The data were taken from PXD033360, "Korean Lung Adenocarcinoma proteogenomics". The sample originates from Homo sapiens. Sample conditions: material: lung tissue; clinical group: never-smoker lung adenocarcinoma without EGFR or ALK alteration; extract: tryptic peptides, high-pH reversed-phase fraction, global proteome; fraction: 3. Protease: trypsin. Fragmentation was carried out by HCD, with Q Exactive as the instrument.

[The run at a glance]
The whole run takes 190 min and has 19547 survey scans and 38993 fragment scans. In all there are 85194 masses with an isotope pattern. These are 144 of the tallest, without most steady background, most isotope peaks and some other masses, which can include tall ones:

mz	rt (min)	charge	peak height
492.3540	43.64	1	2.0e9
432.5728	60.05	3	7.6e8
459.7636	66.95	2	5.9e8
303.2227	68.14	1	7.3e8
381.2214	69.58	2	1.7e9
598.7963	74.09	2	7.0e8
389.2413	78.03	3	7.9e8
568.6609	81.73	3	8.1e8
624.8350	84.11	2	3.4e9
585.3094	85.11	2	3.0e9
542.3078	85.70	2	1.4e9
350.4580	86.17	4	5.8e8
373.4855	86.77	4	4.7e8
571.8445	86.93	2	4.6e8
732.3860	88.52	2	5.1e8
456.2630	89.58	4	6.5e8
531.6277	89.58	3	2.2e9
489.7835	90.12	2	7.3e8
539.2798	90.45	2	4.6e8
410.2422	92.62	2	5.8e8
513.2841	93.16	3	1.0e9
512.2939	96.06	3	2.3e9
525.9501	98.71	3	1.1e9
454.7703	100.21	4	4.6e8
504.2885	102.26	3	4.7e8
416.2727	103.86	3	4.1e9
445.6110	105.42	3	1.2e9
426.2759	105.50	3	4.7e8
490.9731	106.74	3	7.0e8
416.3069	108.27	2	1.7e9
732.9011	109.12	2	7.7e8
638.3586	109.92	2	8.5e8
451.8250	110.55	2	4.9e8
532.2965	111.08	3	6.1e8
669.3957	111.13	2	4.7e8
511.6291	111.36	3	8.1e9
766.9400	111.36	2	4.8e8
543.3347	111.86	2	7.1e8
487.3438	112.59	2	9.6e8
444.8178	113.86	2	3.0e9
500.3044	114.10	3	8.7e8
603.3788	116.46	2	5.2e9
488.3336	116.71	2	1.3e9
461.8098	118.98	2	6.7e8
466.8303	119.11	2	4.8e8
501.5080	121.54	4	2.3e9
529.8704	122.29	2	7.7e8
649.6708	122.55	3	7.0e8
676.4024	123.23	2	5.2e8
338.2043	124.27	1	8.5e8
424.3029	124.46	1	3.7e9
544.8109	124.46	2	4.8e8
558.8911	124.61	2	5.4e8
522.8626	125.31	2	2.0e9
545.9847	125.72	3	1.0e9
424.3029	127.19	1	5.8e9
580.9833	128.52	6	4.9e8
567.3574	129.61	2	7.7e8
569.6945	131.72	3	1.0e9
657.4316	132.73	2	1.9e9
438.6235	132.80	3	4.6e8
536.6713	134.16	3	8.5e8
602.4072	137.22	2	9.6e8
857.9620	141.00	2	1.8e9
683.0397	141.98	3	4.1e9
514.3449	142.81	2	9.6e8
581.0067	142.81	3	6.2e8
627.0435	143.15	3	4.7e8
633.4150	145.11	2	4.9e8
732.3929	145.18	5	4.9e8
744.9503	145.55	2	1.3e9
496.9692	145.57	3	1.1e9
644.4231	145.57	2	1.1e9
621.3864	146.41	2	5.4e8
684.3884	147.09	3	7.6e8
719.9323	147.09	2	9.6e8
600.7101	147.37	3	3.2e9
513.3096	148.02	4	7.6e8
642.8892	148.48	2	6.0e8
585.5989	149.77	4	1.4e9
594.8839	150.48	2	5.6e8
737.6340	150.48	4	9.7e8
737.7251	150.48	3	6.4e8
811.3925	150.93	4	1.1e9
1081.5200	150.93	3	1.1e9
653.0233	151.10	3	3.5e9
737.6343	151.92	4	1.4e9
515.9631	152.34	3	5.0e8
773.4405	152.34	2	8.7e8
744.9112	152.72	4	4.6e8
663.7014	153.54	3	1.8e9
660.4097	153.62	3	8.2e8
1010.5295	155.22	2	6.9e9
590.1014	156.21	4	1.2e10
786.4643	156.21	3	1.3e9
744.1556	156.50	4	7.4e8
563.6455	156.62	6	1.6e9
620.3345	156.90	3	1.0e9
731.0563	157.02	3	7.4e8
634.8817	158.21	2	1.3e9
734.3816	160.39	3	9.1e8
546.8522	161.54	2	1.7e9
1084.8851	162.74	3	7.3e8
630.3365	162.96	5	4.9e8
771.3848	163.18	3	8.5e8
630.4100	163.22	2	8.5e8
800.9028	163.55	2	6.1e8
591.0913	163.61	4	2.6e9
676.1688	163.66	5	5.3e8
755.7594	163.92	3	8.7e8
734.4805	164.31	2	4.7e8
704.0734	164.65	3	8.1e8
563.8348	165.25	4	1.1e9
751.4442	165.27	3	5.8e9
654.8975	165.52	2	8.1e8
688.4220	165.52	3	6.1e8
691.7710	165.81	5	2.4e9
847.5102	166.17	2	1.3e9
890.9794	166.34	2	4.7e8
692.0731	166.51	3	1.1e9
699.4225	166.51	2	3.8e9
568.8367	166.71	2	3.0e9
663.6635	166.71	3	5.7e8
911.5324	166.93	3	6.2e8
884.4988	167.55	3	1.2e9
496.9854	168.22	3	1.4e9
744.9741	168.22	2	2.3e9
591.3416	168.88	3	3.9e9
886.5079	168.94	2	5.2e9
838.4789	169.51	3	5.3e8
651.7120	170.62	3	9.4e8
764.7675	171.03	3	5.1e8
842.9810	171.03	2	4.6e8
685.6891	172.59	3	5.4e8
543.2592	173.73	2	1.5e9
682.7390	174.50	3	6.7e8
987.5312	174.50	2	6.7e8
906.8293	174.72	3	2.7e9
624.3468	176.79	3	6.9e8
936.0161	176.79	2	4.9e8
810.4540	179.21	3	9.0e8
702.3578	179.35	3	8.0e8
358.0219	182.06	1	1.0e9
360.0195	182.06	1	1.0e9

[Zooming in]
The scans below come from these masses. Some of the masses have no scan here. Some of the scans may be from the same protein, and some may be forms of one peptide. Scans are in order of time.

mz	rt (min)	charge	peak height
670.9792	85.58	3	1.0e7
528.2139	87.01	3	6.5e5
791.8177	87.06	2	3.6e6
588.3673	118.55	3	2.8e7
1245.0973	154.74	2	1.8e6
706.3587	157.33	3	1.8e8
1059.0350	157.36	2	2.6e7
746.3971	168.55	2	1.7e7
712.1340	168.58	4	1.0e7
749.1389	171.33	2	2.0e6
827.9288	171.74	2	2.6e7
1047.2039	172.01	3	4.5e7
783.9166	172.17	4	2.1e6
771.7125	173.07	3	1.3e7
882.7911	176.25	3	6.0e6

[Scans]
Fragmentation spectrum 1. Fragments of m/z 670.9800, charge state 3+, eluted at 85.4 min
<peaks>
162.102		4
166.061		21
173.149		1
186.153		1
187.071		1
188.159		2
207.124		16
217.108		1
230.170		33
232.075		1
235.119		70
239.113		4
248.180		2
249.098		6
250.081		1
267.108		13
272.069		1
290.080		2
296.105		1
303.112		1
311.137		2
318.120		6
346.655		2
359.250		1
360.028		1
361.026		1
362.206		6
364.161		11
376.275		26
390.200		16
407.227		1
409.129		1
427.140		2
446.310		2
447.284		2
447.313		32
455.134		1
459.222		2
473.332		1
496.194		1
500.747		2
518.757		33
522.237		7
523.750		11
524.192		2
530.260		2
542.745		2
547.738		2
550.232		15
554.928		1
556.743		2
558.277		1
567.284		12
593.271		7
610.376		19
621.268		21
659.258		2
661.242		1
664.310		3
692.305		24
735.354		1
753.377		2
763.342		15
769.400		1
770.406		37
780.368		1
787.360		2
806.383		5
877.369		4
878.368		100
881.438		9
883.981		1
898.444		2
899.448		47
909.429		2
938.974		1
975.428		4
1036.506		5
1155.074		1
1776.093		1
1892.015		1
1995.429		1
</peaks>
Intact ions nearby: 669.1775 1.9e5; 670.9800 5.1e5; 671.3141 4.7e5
Peaks accounted for: 187.071 [internal AD], 207.124 [internal PH-CO], 230.170 [whole tag], 232.075 [internal C[+57.0215]A], 235.119 [internal PH], 239.113 [internal HE-CO], 249.098 [internal HE-H2O], 267.108 [internal HE], 272.069 [internal EC[+57.0215]-H2O], 290.080 [internal EC[+57.0215]], 303.112 [internal C[+57.0215]AA], 359.250 [y1-NH3], 362.206 [a1], 364.161 [internal PHE], 376.275 [y1], 390.200 [b1], 409.129 [internal HEC[+57.0215]-H2O], 427.140 [internal HEC[+57.0215]], 447.313 [y2], 518.757 [y6^2], 522.237 [a2], 524.192 [internal PHEC[+57.0215]], 547.738 [b8-H2O^2], 550.232 [b2], 556.743 [b8^2], 558.277 [y7-H2O^2], 567.284 [y7^2], 593.271 [a3], 610.376 [y3], 621.268 [b3], 664.310 [a4], 692.305 [b4], 753.377 [y4-NH3], 763.342 [b5], 770.406 [y4], 878.368 [b6], 881.438 [y5-H2O], 899.448 [y5], 975.428 [b7], 1036.506 [y6]
Possible identities:
  [+229.1629]-C[+57.0215]C[+57.0215]AAADPHEC[+57.0215]YAK[+229.1629]	99%

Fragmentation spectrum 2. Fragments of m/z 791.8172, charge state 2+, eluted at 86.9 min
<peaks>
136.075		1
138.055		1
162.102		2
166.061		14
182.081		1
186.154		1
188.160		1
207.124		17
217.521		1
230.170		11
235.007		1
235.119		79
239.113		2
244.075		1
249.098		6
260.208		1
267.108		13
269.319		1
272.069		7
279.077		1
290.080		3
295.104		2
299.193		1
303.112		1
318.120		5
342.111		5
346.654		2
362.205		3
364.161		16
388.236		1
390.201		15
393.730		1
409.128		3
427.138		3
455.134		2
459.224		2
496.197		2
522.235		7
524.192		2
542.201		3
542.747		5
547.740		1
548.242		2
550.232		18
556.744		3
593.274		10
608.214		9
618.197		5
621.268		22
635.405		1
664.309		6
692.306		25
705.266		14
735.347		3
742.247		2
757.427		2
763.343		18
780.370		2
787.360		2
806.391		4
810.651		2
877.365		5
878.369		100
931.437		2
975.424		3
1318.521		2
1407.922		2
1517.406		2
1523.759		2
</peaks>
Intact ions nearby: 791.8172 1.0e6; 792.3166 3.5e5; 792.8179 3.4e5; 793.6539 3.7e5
Against scan 1, this peptide measures about 428.30 Da lighter. The peaks in common include that scan's b1, b2, b3, b4, b5, b6, b7 and b8^2. Shifted by that mass: scan 1's y3 to 182.081 (y1 here), y4 to 342.111 (y2 here), y6 to 608.214 (y4 here).
Peaks accounted for: 136.075 [immonium Y], 182.081 [y1], 207.124 [internal PH-CO], 230.170 [whole tag], 235.119 [internal PH], 239.113 [internal HE-CO], 249.098 [internal HE-H2O], 267.108 [internal HE], 272.069 [internal EC[+57.0215]-H2O], 290.080 [internal EC[+57.0215]], 303.112 [internal C[+57.0215]AA], 342.111 [y2], 362.205 [a1], 364.161 [internal PHE], 390.201 [b1], 409.128 [internal HEC[+57.0215]-H2O], 427.138 [internal HEC[+57.0215]], 522.235 [a2], 524.192 [internal PHEC[+57.0215]], 547.740 [b8-H2O^2], 548.242 [b8-H2O^2 M+1], 550.232 [b2], 556.744 [b8^2], 593.274 [a3], 608.214 [y4], 621.268 [b3], 664.309 [a4], 692.306 [b4], 705.266 [y5], 735.347 [a5], 763.343 [b5], 878.369 [b6], 975.424 [b7]
Possible identities:
  [+229.1629]-C[+57.0215]C[+57.0215]AAADPHEC[+57.0215]Y	99%

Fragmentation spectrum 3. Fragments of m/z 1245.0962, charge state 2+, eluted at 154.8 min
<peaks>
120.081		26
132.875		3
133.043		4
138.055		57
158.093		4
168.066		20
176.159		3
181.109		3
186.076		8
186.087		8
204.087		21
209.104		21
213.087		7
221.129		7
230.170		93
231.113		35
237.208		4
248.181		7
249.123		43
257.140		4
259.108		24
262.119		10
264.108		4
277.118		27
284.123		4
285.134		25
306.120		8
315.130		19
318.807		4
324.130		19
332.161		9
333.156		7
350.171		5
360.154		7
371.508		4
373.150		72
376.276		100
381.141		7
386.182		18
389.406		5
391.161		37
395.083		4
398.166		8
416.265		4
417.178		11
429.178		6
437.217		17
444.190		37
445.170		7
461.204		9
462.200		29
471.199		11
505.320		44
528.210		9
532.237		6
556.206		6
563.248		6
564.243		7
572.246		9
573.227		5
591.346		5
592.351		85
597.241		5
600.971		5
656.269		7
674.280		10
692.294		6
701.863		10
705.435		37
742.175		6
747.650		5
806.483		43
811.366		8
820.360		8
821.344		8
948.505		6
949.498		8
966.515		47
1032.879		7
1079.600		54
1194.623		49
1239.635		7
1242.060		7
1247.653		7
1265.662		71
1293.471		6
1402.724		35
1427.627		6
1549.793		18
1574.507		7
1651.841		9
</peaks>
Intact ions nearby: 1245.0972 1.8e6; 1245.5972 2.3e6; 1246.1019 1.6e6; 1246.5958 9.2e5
Peaks accounted for: 120.081 [immonium F], 133.043 [immonium C(cam)], 158.093 [internal NA-CO], 181.109 [internal HA-CO], 186.087 [internal NA], 209.104 [internal HA], 230.170 [whole tag], 249.123 [a2], 257.140 [internal FH-CO], 259.108 [b2-H2O], 262.119 [internal FN], 277.118 [b2], 285.134 [internal FH], 315.130 [internal NAE], 324.130 [internal HAD], 332.161 [internal TFT-H2O], 333.156 [internal FNA], 350.171 [internal TFT], 373.150 [b3-H2O], 376.276 [y1], 386.182 [internal TFH], 391.161 [b3], 437.217 [internal HADI], 444.190 [b4-H2O], 445.170 [b4-NH3], 462.200 [b4], 471.199 [internal FHAD], 505.320 [y2], 573.227 [b5-H2O], 592.351 [y3], 674.280 [b6-H2O], 692.294 [b6], 701.863 [y10^2], 705.435 [y4], 806.483 [y5], 821.344 [b7-H2O], 948.505 [y6-H2O], 966.515 [y6], 1079.600 [y7], 1194.623 [y8], 1247.653 [y9-H2O], 1265.662 [y9], 1402.724 [y10], 1549.793 [y11]
Possible identities:
  EFNAETFTFHADIC[+57.0215]TLSEK[+229.1629]	99%

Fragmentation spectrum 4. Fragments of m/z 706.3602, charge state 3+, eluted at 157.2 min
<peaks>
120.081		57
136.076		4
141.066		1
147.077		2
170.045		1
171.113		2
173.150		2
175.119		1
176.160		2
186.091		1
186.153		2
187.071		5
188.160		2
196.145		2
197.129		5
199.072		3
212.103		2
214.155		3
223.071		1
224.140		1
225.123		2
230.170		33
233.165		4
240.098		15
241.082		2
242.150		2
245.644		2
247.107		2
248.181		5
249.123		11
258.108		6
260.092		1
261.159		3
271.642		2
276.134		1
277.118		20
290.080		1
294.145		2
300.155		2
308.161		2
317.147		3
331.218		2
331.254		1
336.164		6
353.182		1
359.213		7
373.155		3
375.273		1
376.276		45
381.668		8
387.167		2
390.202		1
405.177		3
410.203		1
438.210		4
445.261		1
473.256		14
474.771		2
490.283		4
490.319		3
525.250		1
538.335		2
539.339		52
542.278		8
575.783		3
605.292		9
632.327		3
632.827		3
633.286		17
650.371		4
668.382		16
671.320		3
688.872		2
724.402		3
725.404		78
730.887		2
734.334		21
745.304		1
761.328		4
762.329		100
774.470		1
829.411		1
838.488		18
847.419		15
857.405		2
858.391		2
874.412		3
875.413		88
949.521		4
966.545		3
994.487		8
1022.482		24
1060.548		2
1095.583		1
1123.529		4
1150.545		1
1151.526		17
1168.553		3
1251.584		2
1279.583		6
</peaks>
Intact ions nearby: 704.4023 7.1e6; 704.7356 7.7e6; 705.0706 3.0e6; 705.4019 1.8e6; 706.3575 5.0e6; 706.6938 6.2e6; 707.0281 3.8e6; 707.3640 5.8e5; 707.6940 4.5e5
Peaks accounted for: 120.081 [immonium F], 136.076 [immonium Y], 171.113 [internal LG], 187.071 [internal GE], 214.155 [internal QL-CO], 230.170 [whole tag], 233.165 [internal LF-CO], 240.098 [internal EQ-H2O], 242.150 [internal QL], 249.123 [internal FE-CO], 258.108 [internal EQ], 261.159 [internal LF], 277.118 [internal FE], 290.080 [internal C[+57.0215]E], 300.155 [internal LGE], 331.218 [a1], 359.213 [b1], 376.276 [y1], 387.167 [internal FEQ-H2O], 390.202 [internal ELF], 405.177 [internal FEQ], 445.261 [a2], 473.256 [b2], 474.771 [y6-H2O^2], 539.339 [y2], 605.292 [a3], 633.286 [b3], 650.371 [y3-H2O], 668.382 [y3], 725.404 [y4], 734.334 [a4], 745.304 [b4-NH3], 762.329 [b4], 838.488 [y5], 847.419 [a5], 857.405 [b5-H2O], 858.391 [b5-NH3], 875.413 [b5], 949.521 [y6-NH3], 966.545 [y6], 994.487 [a6], 1022.482 [b6], 1095.583 [y7], 1123.529 [a7], 1151.526 [b7], 1251.584 [a8], 1279.583 [b8]
Possible identities:
  [+229.1629]-Q[+0.9840]NC[+57.0215]ELFEQLGEYK[+229.1629]	95%
  [+229.1629]-QN[+0.9840]C[+57.0215]ELFEQLGEYK[+229.1629]	5%

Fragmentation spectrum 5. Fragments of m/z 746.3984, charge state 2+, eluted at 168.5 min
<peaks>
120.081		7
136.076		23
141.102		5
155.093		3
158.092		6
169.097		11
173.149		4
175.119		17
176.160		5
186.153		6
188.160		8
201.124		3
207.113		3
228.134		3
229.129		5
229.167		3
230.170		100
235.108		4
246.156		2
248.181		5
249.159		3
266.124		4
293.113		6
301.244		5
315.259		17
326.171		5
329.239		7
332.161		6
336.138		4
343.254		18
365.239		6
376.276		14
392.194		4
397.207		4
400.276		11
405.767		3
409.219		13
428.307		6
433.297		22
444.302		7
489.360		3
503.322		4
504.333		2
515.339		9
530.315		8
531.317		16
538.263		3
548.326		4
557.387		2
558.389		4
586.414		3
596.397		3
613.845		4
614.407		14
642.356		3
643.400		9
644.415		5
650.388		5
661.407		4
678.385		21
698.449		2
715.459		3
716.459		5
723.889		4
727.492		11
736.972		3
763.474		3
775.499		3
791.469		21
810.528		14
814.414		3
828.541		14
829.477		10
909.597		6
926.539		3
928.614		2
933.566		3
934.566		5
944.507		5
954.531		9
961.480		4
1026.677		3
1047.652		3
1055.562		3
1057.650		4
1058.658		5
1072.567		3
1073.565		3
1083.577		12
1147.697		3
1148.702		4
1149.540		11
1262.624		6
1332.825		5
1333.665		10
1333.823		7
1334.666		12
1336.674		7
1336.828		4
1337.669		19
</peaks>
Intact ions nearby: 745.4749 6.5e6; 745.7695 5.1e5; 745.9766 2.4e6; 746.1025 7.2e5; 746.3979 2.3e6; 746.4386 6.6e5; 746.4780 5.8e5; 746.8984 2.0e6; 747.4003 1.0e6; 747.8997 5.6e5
Peaks accounted for: 120.081 [immonium F], 136.076 [immonium Y], 158.092 [y1-NH3], 175.119 [y1], 229.129 [y2-NH3], 230.170 [whole tag], 246.156 [y2], 315.259 [a1], 336.138 [internal GMF], 343.254 [b1], 392.194 [y3-NH3], 400.276 [b2], 409.219 [y3], 503.322 [a3], 531.317 [b3], 538.263 [y4], 650.388 [a4], 678.385 [b4], 763.474 [a5], 791.469 [b5], 814.414 [y6], 926.539 [a6], 954.531 [b6], 961.480 [y7], 1083.577 [b7], 1149.540 [y9]
Possible identities:
  [+229.1629]-LGMFLYEYAR	99%

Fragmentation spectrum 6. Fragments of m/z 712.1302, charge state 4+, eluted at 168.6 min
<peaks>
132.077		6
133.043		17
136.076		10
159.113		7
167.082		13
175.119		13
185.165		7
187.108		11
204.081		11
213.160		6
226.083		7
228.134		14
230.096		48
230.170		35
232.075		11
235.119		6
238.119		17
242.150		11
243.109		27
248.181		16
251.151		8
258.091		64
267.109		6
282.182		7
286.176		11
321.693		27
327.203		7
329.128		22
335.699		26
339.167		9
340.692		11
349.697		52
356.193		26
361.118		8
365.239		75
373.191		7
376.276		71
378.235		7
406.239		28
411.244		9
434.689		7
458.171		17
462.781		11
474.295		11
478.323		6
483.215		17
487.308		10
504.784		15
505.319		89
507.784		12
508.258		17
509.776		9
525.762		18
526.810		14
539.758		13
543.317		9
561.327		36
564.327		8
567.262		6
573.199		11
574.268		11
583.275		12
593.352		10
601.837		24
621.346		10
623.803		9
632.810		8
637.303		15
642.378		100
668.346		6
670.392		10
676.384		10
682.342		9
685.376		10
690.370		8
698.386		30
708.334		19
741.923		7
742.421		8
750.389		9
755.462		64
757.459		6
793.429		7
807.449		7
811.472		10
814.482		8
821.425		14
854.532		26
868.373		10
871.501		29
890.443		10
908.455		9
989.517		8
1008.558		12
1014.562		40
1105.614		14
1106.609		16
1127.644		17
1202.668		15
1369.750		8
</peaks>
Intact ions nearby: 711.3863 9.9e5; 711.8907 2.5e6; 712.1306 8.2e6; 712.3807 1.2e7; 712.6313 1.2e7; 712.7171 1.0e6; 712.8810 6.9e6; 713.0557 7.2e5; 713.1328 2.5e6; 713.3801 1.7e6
Peaks accounted for: 133.043 [immonium C(cam)], 136.076 [immonium Y], 230.170 [whole tag], 286.176 [internal SVV], 321.693 [y3^2], 327.203 [internal VLN], 356.193 [internal LNQ], 361.118 [internal C[+57.0215]AE], 373.191 [internal LC[+57.0215]V], 376.276 [y1], 378.235 [y4^2], 487.308 [y2-H2O], 505.319 [y2], 507.784 [y6^2], 564.327 [y7^2], 642.378 [y3], 685.376 [y9^2], 741.923 [y10^2], 742.421 [y10^2 M+1], 755.462 [y4], 854.532 [y5], 1014.562 [y6], 1127.644 [y7], 1369.750 [y9]
Possible identities:
  [+229.1629]-PC[+57.0215]AEDYLSVVLNQLC[+57.0215]VLHEK[+229.1629]	90%

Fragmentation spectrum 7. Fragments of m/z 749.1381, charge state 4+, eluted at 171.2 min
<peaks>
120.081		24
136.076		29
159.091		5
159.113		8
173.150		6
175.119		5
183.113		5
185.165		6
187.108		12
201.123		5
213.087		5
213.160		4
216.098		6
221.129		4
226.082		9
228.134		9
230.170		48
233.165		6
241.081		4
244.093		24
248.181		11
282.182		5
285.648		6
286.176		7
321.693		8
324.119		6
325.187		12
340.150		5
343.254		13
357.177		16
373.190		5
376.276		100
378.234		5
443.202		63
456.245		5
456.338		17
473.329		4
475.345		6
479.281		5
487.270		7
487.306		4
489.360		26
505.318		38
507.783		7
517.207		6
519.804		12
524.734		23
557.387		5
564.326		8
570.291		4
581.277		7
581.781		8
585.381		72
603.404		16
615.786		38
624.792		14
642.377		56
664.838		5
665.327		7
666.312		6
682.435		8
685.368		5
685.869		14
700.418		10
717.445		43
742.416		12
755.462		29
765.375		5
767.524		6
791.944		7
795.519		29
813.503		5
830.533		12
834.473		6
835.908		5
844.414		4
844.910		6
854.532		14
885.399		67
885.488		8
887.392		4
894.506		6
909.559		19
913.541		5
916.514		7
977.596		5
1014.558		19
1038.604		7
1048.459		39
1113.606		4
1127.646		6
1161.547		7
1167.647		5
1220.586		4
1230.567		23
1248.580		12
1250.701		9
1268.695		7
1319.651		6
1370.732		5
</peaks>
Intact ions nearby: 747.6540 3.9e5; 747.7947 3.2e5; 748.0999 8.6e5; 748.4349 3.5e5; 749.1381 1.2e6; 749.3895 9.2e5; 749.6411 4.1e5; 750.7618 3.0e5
Relative to scan 6, the neutral mass is about 148.03 Da heavier. Shared peaks include that scan's y3^2, y4, y4^2, y5, y6, y6^2, y7 and y7^2.
Peaks accounted for: 136.076 [immonium Y], 230.170 [whole tag], 286.176 [internal SVV], 321.693 [y3^2], 357.177 [internal LN[+0.9840]Q], 373.190 [internal LC[+57.0215]V], 376.276 [y1], 378.234 [y4^2], 456.245 [b2-H2O], 487.306 [y2-H2O], 505.318 [y2], 507.783 [y6^2], 517.207 [internal N[+0.9840]QLC[+57.0215]], 564.326 [y7^2], 570.291 [b3-CH4SO], 642.377 [y3], 685.869 [y9^2], 742.416 [y10^2], 755.462 [y4], 791.944 [y11^2], 854.532 [y5], 885.399 [b6-CH4SO], 1014.558 [y6], 1048.459 [b7-CH4SO], 1127.646 [y7], 1161.547 [b8-CH4SO], 1248.580 [b9-CH4SO], 1370.732 [y9]
Possible identities:
  [+229.1629]-M[+15.9949]PC[+57.0215]AEDYLSVVLN[+0.9840]QLC[+57.0215]VLHEK[+229.1629]	60%
  [+229.1629]-M[+15.9949]PC[+57.0215]AEDYLSVVLNQ[+0.9840]LC[+57.0215]VLHEK[+229.1629]	35%

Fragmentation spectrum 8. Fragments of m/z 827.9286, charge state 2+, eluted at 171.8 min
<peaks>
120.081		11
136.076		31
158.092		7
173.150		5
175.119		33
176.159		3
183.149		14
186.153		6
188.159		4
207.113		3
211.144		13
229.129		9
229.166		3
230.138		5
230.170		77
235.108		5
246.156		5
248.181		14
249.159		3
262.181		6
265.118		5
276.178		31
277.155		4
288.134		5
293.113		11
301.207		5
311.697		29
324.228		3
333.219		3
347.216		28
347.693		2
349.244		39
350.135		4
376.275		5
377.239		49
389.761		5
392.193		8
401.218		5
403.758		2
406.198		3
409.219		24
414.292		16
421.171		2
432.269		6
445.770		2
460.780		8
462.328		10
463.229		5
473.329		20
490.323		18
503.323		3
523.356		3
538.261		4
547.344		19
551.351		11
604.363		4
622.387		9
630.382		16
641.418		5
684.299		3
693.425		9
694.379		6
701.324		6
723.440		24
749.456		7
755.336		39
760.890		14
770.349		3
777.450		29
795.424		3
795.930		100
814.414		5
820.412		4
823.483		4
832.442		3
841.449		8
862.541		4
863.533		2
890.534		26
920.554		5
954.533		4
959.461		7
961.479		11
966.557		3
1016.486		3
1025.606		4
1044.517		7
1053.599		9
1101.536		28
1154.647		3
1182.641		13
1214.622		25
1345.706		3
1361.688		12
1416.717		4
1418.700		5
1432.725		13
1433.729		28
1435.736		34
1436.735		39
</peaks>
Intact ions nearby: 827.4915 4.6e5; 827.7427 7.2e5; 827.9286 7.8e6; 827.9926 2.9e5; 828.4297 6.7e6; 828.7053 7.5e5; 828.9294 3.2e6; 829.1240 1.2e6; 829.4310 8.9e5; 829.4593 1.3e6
Against scan 5, this peptide measures about 163.06 Da heavier. The peaks in common include scan 5's y1, y2, y3, y4, y6 and y7. Moved by the same mass: that scan's b3 to 694.379 (b4 here), b4 to 841.449 (b5 here), b5 to 954.533 (b6 here).
Peaks accounted for: 120.081 [immonium F], 136.076 [immonium Y], 158.092 [y1-NH3], 175.119 [y1], 229.129 [y2-NH3], 230.170 [whole tag], 246.156 [y2], 349.244 [a1], 377.239 [b1], 392.193 [y3-NH3], 406.198 [internal LYE], 409.219 [y3], 462.328 [a2], 490.323 [b2], 538.261 [y4], 547.344 [b3], 630.382 [b4-CH4SO], 684.299 [y5-NH3], 694.379 [b4], 701.324 [y5], 777.450 [b5-CH4SO], 795.930 [precursor-CH4SO^2], 814.414 [y6], 841.449 [b5], 890.534 [b6-CH4SO], 954.533 [b6], 961.479 [y7], 1044.517 [y8-CH4SO], 1053.599 [b7-CH4SO], 1101.536 [y9-CH4SO], 1182.641 [b8-CH4SO], 1214.622 [y10-CH4SO], 1345.706 [b9-CH4SO]
Possible identities:
  [+229.1629]-FLGM[+15.9949]FLYEYAR	99%

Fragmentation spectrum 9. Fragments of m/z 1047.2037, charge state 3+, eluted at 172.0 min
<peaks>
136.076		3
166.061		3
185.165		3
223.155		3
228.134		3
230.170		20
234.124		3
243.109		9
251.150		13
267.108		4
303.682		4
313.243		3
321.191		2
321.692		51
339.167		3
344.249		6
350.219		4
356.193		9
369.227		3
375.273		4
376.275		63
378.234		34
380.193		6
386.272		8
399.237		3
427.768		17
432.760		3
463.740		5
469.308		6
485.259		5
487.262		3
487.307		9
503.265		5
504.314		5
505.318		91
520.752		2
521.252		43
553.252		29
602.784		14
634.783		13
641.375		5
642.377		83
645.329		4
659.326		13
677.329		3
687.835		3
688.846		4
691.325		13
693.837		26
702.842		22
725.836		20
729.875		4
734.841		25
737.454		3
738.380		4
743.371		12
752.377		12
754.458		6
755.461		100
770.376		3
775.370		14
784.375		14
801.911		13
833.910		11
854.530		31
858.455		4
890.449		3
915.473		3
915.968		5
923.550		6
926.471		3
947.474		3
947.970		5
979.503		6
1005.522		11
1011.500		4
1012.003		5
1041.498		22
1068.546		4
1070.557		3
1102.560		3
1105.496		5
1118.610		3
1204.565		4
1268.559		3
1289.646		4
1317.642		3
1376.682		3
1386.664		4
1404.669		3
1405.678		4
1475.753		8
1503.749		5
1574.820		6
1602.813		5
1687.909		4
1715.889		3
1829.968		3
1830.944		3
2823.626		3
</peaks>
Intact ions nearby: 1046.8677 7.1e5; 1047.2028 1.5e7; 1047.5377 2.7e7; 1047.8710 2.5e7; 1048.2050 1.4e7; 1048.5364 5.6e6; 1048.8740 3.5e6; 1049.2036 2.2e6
Against scan 6, the neutral mass is about 294.10 Da heavier. The peaks in common include scan 6's y1, y2, y3, y3^2, y4, y4^2 and y5.
Peaks accounted for: 136.076 [immonium Y], 223.155 [internal LH-CO], 228.134 [internal LN], 230.170 [whole tag], 243.109 [internal NQ], 251.150 [internal LH], 267.108 [internal HE], 321.692 [y3^2], 350.219 [internal VLH], 356.193 [internal LNQ], 369.227 [y4-H2O^2], 376.275 [y1], 378.234 [y4^2], 380.193 [internal LHE], 386.272 [b1], 427.768 [y5^2], 469.308 [b2-CH4SO], 487.307 [y2-H2O], 503.265 [y6^2], 505.318 [y2], 553.252 [b7^2], 634.783 [b8^2], 642.377 [y3], 691.325 [b9^2], 725.836 [b10-H2O^2], 734.841 [b10^2], 737.454 [y4-H2O], 755.461 [y4], 775.370 [b11-H2O^2], 784.375 [b11^2], 833.910 [b12^2], 854.530 [y5], 890.449 [b13^2], 926.471 [b6-CH4SO], 947.474 [b14^2], 947.970 [b14^2 M+1], 1005.522 [y6], 1011.500 [b15^2], 1012.003 [b15^2 M+1], 1041.498 [b7-CH4SO], 1105.496 [b7], 1118.610 [y7], 1204.565 [b8-CH4SO], 1268.559 [b8], 1317.642 [b9-CH4SO], 1404.669 [b10-CH4SO], 1405.678 [b10-CH4SO M+1], 1503.749 [b11-CH4SO], 1602.813 [b12-CH4SO], 1715.889 [b13-CH4SO]
Possible identities:
  [+229.1629]-RM[+15.9949]PC[+57.0215]AEDYLSVVLNQLC[+47.9847]VLHEK[+229.1629]	75%
  [+229.1629]-RMP[+15.9949]C[+57.0215]AEDYLSVVLNQLC[+47.9847]VLHEK[+229.1629]	10%

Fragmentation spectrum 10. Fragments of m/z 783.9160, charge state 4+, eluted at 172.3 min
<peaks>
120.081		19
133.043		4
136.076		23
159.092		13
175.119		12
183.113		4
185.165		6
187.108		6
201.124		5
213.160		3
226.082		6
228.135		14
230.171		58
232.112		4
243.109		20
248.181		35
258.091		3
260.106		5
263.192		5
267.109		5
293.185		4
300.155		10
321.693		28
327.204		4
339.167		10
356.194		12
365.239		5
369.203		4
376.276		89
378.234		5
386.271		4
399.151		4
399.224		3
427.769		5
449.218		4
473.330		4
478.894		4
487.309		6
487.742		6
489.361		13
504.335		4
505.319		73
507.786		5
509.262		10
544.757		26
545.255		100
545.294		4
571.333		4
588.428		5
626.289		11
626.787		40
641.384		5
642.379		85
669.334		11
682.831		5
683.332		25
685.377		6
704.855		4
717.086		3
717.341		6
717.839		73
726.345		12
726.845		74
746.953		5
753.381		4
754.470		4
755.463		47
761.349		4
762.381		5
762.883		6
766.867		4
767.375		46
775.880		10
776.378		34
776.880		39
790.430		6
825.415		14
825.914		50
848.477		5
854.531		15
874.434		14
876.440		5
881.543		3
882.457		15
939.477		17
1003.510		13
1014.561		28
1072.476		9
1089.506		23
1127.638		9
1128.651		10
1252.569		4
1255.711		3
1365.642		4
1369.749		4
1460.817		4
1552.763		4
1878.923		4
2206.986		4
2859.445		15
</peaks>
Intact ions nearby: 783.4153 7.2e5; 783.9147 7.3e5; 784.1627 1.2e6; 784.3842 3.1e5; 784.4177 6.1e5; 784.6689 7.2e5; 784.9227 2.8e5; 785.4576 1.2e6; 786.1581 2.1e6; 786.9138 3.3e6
Against scan 6, the neutral mass is about 287.14 Da heavier. Shared peaks include that scan's y4, y4^2, y5, y6, y6^2, y7, y9 and y9^2.
Peaks accounted for: 133.043 [immonium C(cam)], 136.076 [immonium Y], 183.113 [internal LS-H2O], 185.165 [internal VL-CO], 187.108 [internal SV], 201.124 [internal LS], 213.160 [internal VL], 228.135 [internal LN], 230.171 [whole tag], 232.112 [internal C[+57.0215]V-CO], 243.109 [internal NQ], 258.091 [internal PC[+57.0215]], 260.106 [internal C[+57.0215]V], 267.109 [internal HE], 321.693 [y3^2], 327.204 [internal VLN], 356.194 [internal LNQ], 376.276 [y1], 378.234 [y4^2], 386.271 [b1], 427.769 [y5^2], 487.309 [y2-H2O], 487.742 [b6^2], 505.319 [y2], 507.786 [y6^2], 545.255 [b7^2], 626.787 [b8^2], 642.379 [y3], 683.332 [b9^2], 685.377 [y9^2], 717.839 [b10-H2O^2], 726.845 [b10^2], 755.463 [y4], 767.375 [b11-H2O^2], 776.378 [b11^2], 776.880 [b11^2 M+1], 825.914 [b12^2], 854.531 [y5], 882.457 [b13^2], 939.477 [b14^2], 1003.510 [b15^2], 1014.561 [y6], 1072.476 [b7-NH3], 1089.506 [b7], 1127.638 [y7], 1128.651 [y7 M+1], 1252.569 [b8], 1255.711 [y8], 1365.642 [b9], 1369.749 [y9]
Possible identities:
  [+229.1629]-RMPC[+57.0215]AEDYLSVVLNQLC[+57.0215]VLHEK[+229.1629]	99%

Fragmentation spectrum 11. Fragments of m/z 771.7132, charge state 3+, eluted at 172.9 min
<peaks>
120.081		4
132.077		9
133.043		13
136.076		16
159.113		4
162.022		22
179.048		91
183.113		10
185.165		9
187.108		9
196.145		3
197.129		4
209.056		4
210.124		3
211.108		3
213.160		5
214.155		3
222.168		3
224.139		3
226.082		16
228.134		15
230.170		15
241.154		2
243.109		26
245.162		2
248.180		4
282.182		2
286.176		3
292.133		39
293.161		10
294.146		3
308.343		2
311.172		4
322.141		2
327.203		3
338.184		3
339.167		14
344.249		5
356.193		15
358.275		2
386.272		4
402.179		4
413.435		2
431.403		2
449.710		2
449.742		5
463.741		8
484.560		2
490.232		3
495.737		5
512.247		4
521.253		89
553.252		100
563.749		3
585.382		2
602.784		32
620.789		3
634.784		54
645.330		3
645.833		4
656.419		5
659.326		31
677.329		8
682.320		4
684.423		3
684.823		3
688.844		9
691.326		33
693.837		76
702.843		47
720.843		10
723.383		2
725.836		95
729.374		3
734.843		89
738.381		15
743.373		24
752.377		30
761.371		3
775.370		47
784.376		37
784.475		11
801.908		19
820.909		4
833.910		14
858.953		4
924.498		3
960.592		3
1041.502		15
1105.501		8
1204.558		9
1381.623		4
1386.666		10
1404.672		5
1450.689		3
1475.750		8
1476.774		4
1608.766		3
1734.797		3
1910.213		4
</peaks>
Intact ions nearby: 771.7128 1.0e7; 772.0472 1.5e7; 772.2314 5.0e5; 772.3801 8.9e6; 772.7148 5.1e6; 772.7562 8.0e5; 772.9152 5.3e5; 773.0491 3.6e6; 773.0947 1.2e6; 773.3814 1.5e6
Peaks accounted for: 133.043 [immonium C(cam)], 136.076 [immonium Y], 159.113 [internal SV-CO], 179.048 [y1], 185.165 [internal VL-CO], 187.108 [internal SV], 213.160 [internal VL], 228.134 [internal LN], 230.170 [whole tag], 243.109 [internal NQ], 286.176 [internal SVV], 292.133 [y2], 327.203 [internal VLN], 356.193 [internal LNQ], 358.275 [a1], 386.272 [b1], 402.179 [y3-H2O], 495.737 [b6^2], 553.252 [b7^2], 634.784 [b8^2], 682.320 [b9-H2O^2], 691.326 [b9^2], 725.836 [b10-H2O^2], 734.843 [b10^2], 775.370 [b11-H2O^2], 784.376 [b11^2], 833.910 [b12^2], 1041.502 [b7-CH4SO], 1105.501 [b7], 1204.558 [b8-CH4SO], 1404.672 [b10-CH4SO]
Possible identities:
  [+229.1629]-RM[+15.9949]PC[+57.0215]AEDYLSVVLNQLC[+57.0215]	85%
  [+229.1629]-RMP[+15.9949]C[+57.0215]AEDYLSVVLNQLC[+57.0215]	15%

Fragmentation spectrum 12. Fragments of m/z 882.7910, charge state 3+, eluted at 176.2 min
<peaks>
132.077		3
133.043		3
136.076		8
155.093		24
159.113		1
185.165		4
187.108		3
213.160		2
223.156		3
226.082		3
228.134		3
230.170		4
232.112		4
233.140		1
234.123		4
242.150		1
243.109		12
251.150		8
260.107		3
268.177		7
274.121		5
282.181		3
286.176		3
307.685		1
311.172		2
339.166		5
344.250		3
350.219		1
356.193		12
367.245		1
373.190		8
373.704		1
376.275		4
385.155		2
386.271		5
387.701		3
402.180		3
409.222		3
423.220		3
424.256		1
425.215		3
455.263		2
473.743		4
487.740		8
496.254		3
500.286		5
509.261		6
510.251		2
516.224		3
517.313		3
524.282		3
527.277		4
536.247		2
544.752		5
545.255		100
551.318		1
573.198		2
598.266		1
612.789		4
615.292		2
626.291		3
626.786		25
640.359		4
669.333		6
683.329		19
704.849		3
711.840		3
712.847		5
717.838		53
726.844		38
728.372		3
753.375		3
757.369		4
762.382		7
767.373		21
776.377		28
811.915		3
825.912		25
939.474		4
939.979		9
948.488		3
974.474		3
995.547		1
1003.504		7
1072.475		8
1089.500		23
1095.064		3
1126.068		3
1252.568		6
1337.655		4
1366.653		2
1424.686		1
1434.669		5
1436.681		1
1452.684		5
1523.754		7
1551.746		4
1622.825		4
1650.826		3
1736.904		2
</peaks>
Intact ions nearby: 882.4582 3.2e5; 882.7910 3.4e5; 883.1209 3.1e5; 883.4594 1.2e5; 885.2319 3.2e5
Compared with scan 10, the neutral mass is about 486.28 Da lighter. The peaks in common include scan 10's b8, b8^2, b9^2, b10^2, b11^2, b12^2, b14^2 and b15^2.
Peaks accounted for: 133.043 [immonium C(cam)], 136.076 [immonium Y], 159.113 [internal SV-CO], 185.165 [internal VL-CO], 187.108 [internal SV], 213.160 [internal VL], 228.134 [internal LN], 230.170 [whole tag], 232.112 [internal C[+57.0215]V-CO], 242.150 [internal QL], 243.109 [internal NQ], 251.150 [y2-H2O], 260.107 [internal C[+57.0215]V], 274.121 [internal LC[+57.0215]], 286.176 [internal SVV], 307.685 [b3^2], 350.219 [y3-H2O], 356.193 [internal LNQ], 373.190 [internal LC[+57.0215]V], 386.271 [b1], 387.701 [b4^2], 402.180 [internal QLC[+57.0215]], 423.220 [b5^2], 455.263 [internal VLNQ], 487.740 [b6^2], 500.286 [b2-NH3], 510.251 [y4-H2O], 516.224 [internal NQLC[+57.0215]], 517.313 [b2], 536.247 [b7-H2O^2], 545.255 [b7^2], 573.198 [internal PC[+57.0215]AED], 626.786 [b8^2], 683.329 [b9^2], 717.838 [b10-H2O^2], 726.844 [b10^2], 757.369 [b4-NH3], 767.373 [b11-H2O^2], 776.377 [b11^2], 825.912 [b12^2], 939.474 [b14^2], 939.979 [b14^2 M+1], 974.474 [b6], 1003.504 [b15^2], 1072.475 [b7-NH3], 1089.500 [b7], 1252.568 [b8], 1424.686 [a10], 1434.669 [b10-H2O], 1452.684 [b10], 1523.754 [a11], 1551.746 [b11], 1622.825 [a12], 1650.826 [b12]
Possible identities:
  [+229.1629]-RMPC[+57.0215]AEDYLSVVLNQLC[+57.0215]VLH	90%

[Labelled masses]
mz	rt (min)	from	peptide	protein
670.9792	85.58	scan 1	[+229.1629]-C[+57.0215]C[+57.0215]AAADPHEC[+57.0215]YAK[+229.1629]	ALB
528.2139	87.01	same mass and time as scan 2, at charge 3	[+229.1629]-C[+57.0215]C[+57.0215]AAADPHEC[+57.0215]Y	ALB
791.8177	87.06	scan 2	[+229.1629]-C[+57.0215]C[+57.0215]AAADPHEC[+57.0215]Y	ALB
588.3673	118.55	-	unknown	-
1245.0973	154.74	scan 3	EFNAETFTFHADIC[+57.0215]TLSEK[+229.1629]	ALB
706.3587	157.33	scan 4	[+229.1629]-Q[+0.9840]NC[+57.0215]ELFEQLGEYK[+229.1629] (site uncertain)	ALB
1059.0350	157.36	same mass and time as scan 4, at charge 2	[+229.1629]-Q[+0.9840]NC[+57.0215]ELFEQLGEYK[+229.1629] (site uncertain)	ALB
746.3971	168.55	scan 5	[+229.1629]-LGMFLYEYAR	ALB
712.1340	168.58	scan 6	[+229.1629]-PC[+57.0215]AEDYLSVVLNQLC[+57.0215]VLHEK[+229.1629]	ALB
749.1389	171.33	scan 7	[+229.1629]-M[+15.9949]PC[+57.0215]AEDYLSVVLN[+0.9840]QLC[+57.0215]VLHEK[+229.1629] (site uncertain)	ALB
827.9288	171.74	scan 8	[+229.1629]-FLGM[+15.9949]FLYEYAR	ALB
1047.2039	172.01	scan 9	[+229.1629]-RM[+15.9949]PC[+57.0215]AEDYLSVVLNQLC[+47.9847]VLHEK[+229.1629] (site uncertain)	ALB
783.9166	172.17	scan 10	[+229.1629]-RMPC[+57.0215]AEDYLSVVLNQLC[+57.0215]VLHEK[+229.1629]	ALB
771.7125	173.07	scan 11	[+229.1629]-RM[+15.9949]PC[+57.0215]AEDYLSVVLNQLC[+57.0215] (site uncertain)	ALB
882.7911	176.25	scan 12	[+229.1629]-RMPC[+57.0215]AEDYLSVVLNQLC[+57.0215]VLH	ALB

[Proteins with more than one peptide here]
- Scans 1, 2, 3, 4, 5, 6, 7, 8, 9, 10, 11 and 12: 11 peptides of Albumin (ALB, P02768). These scans cover residues 350-360, 384-396, 414-426, 469-490 and 525-543 of its 609 residues.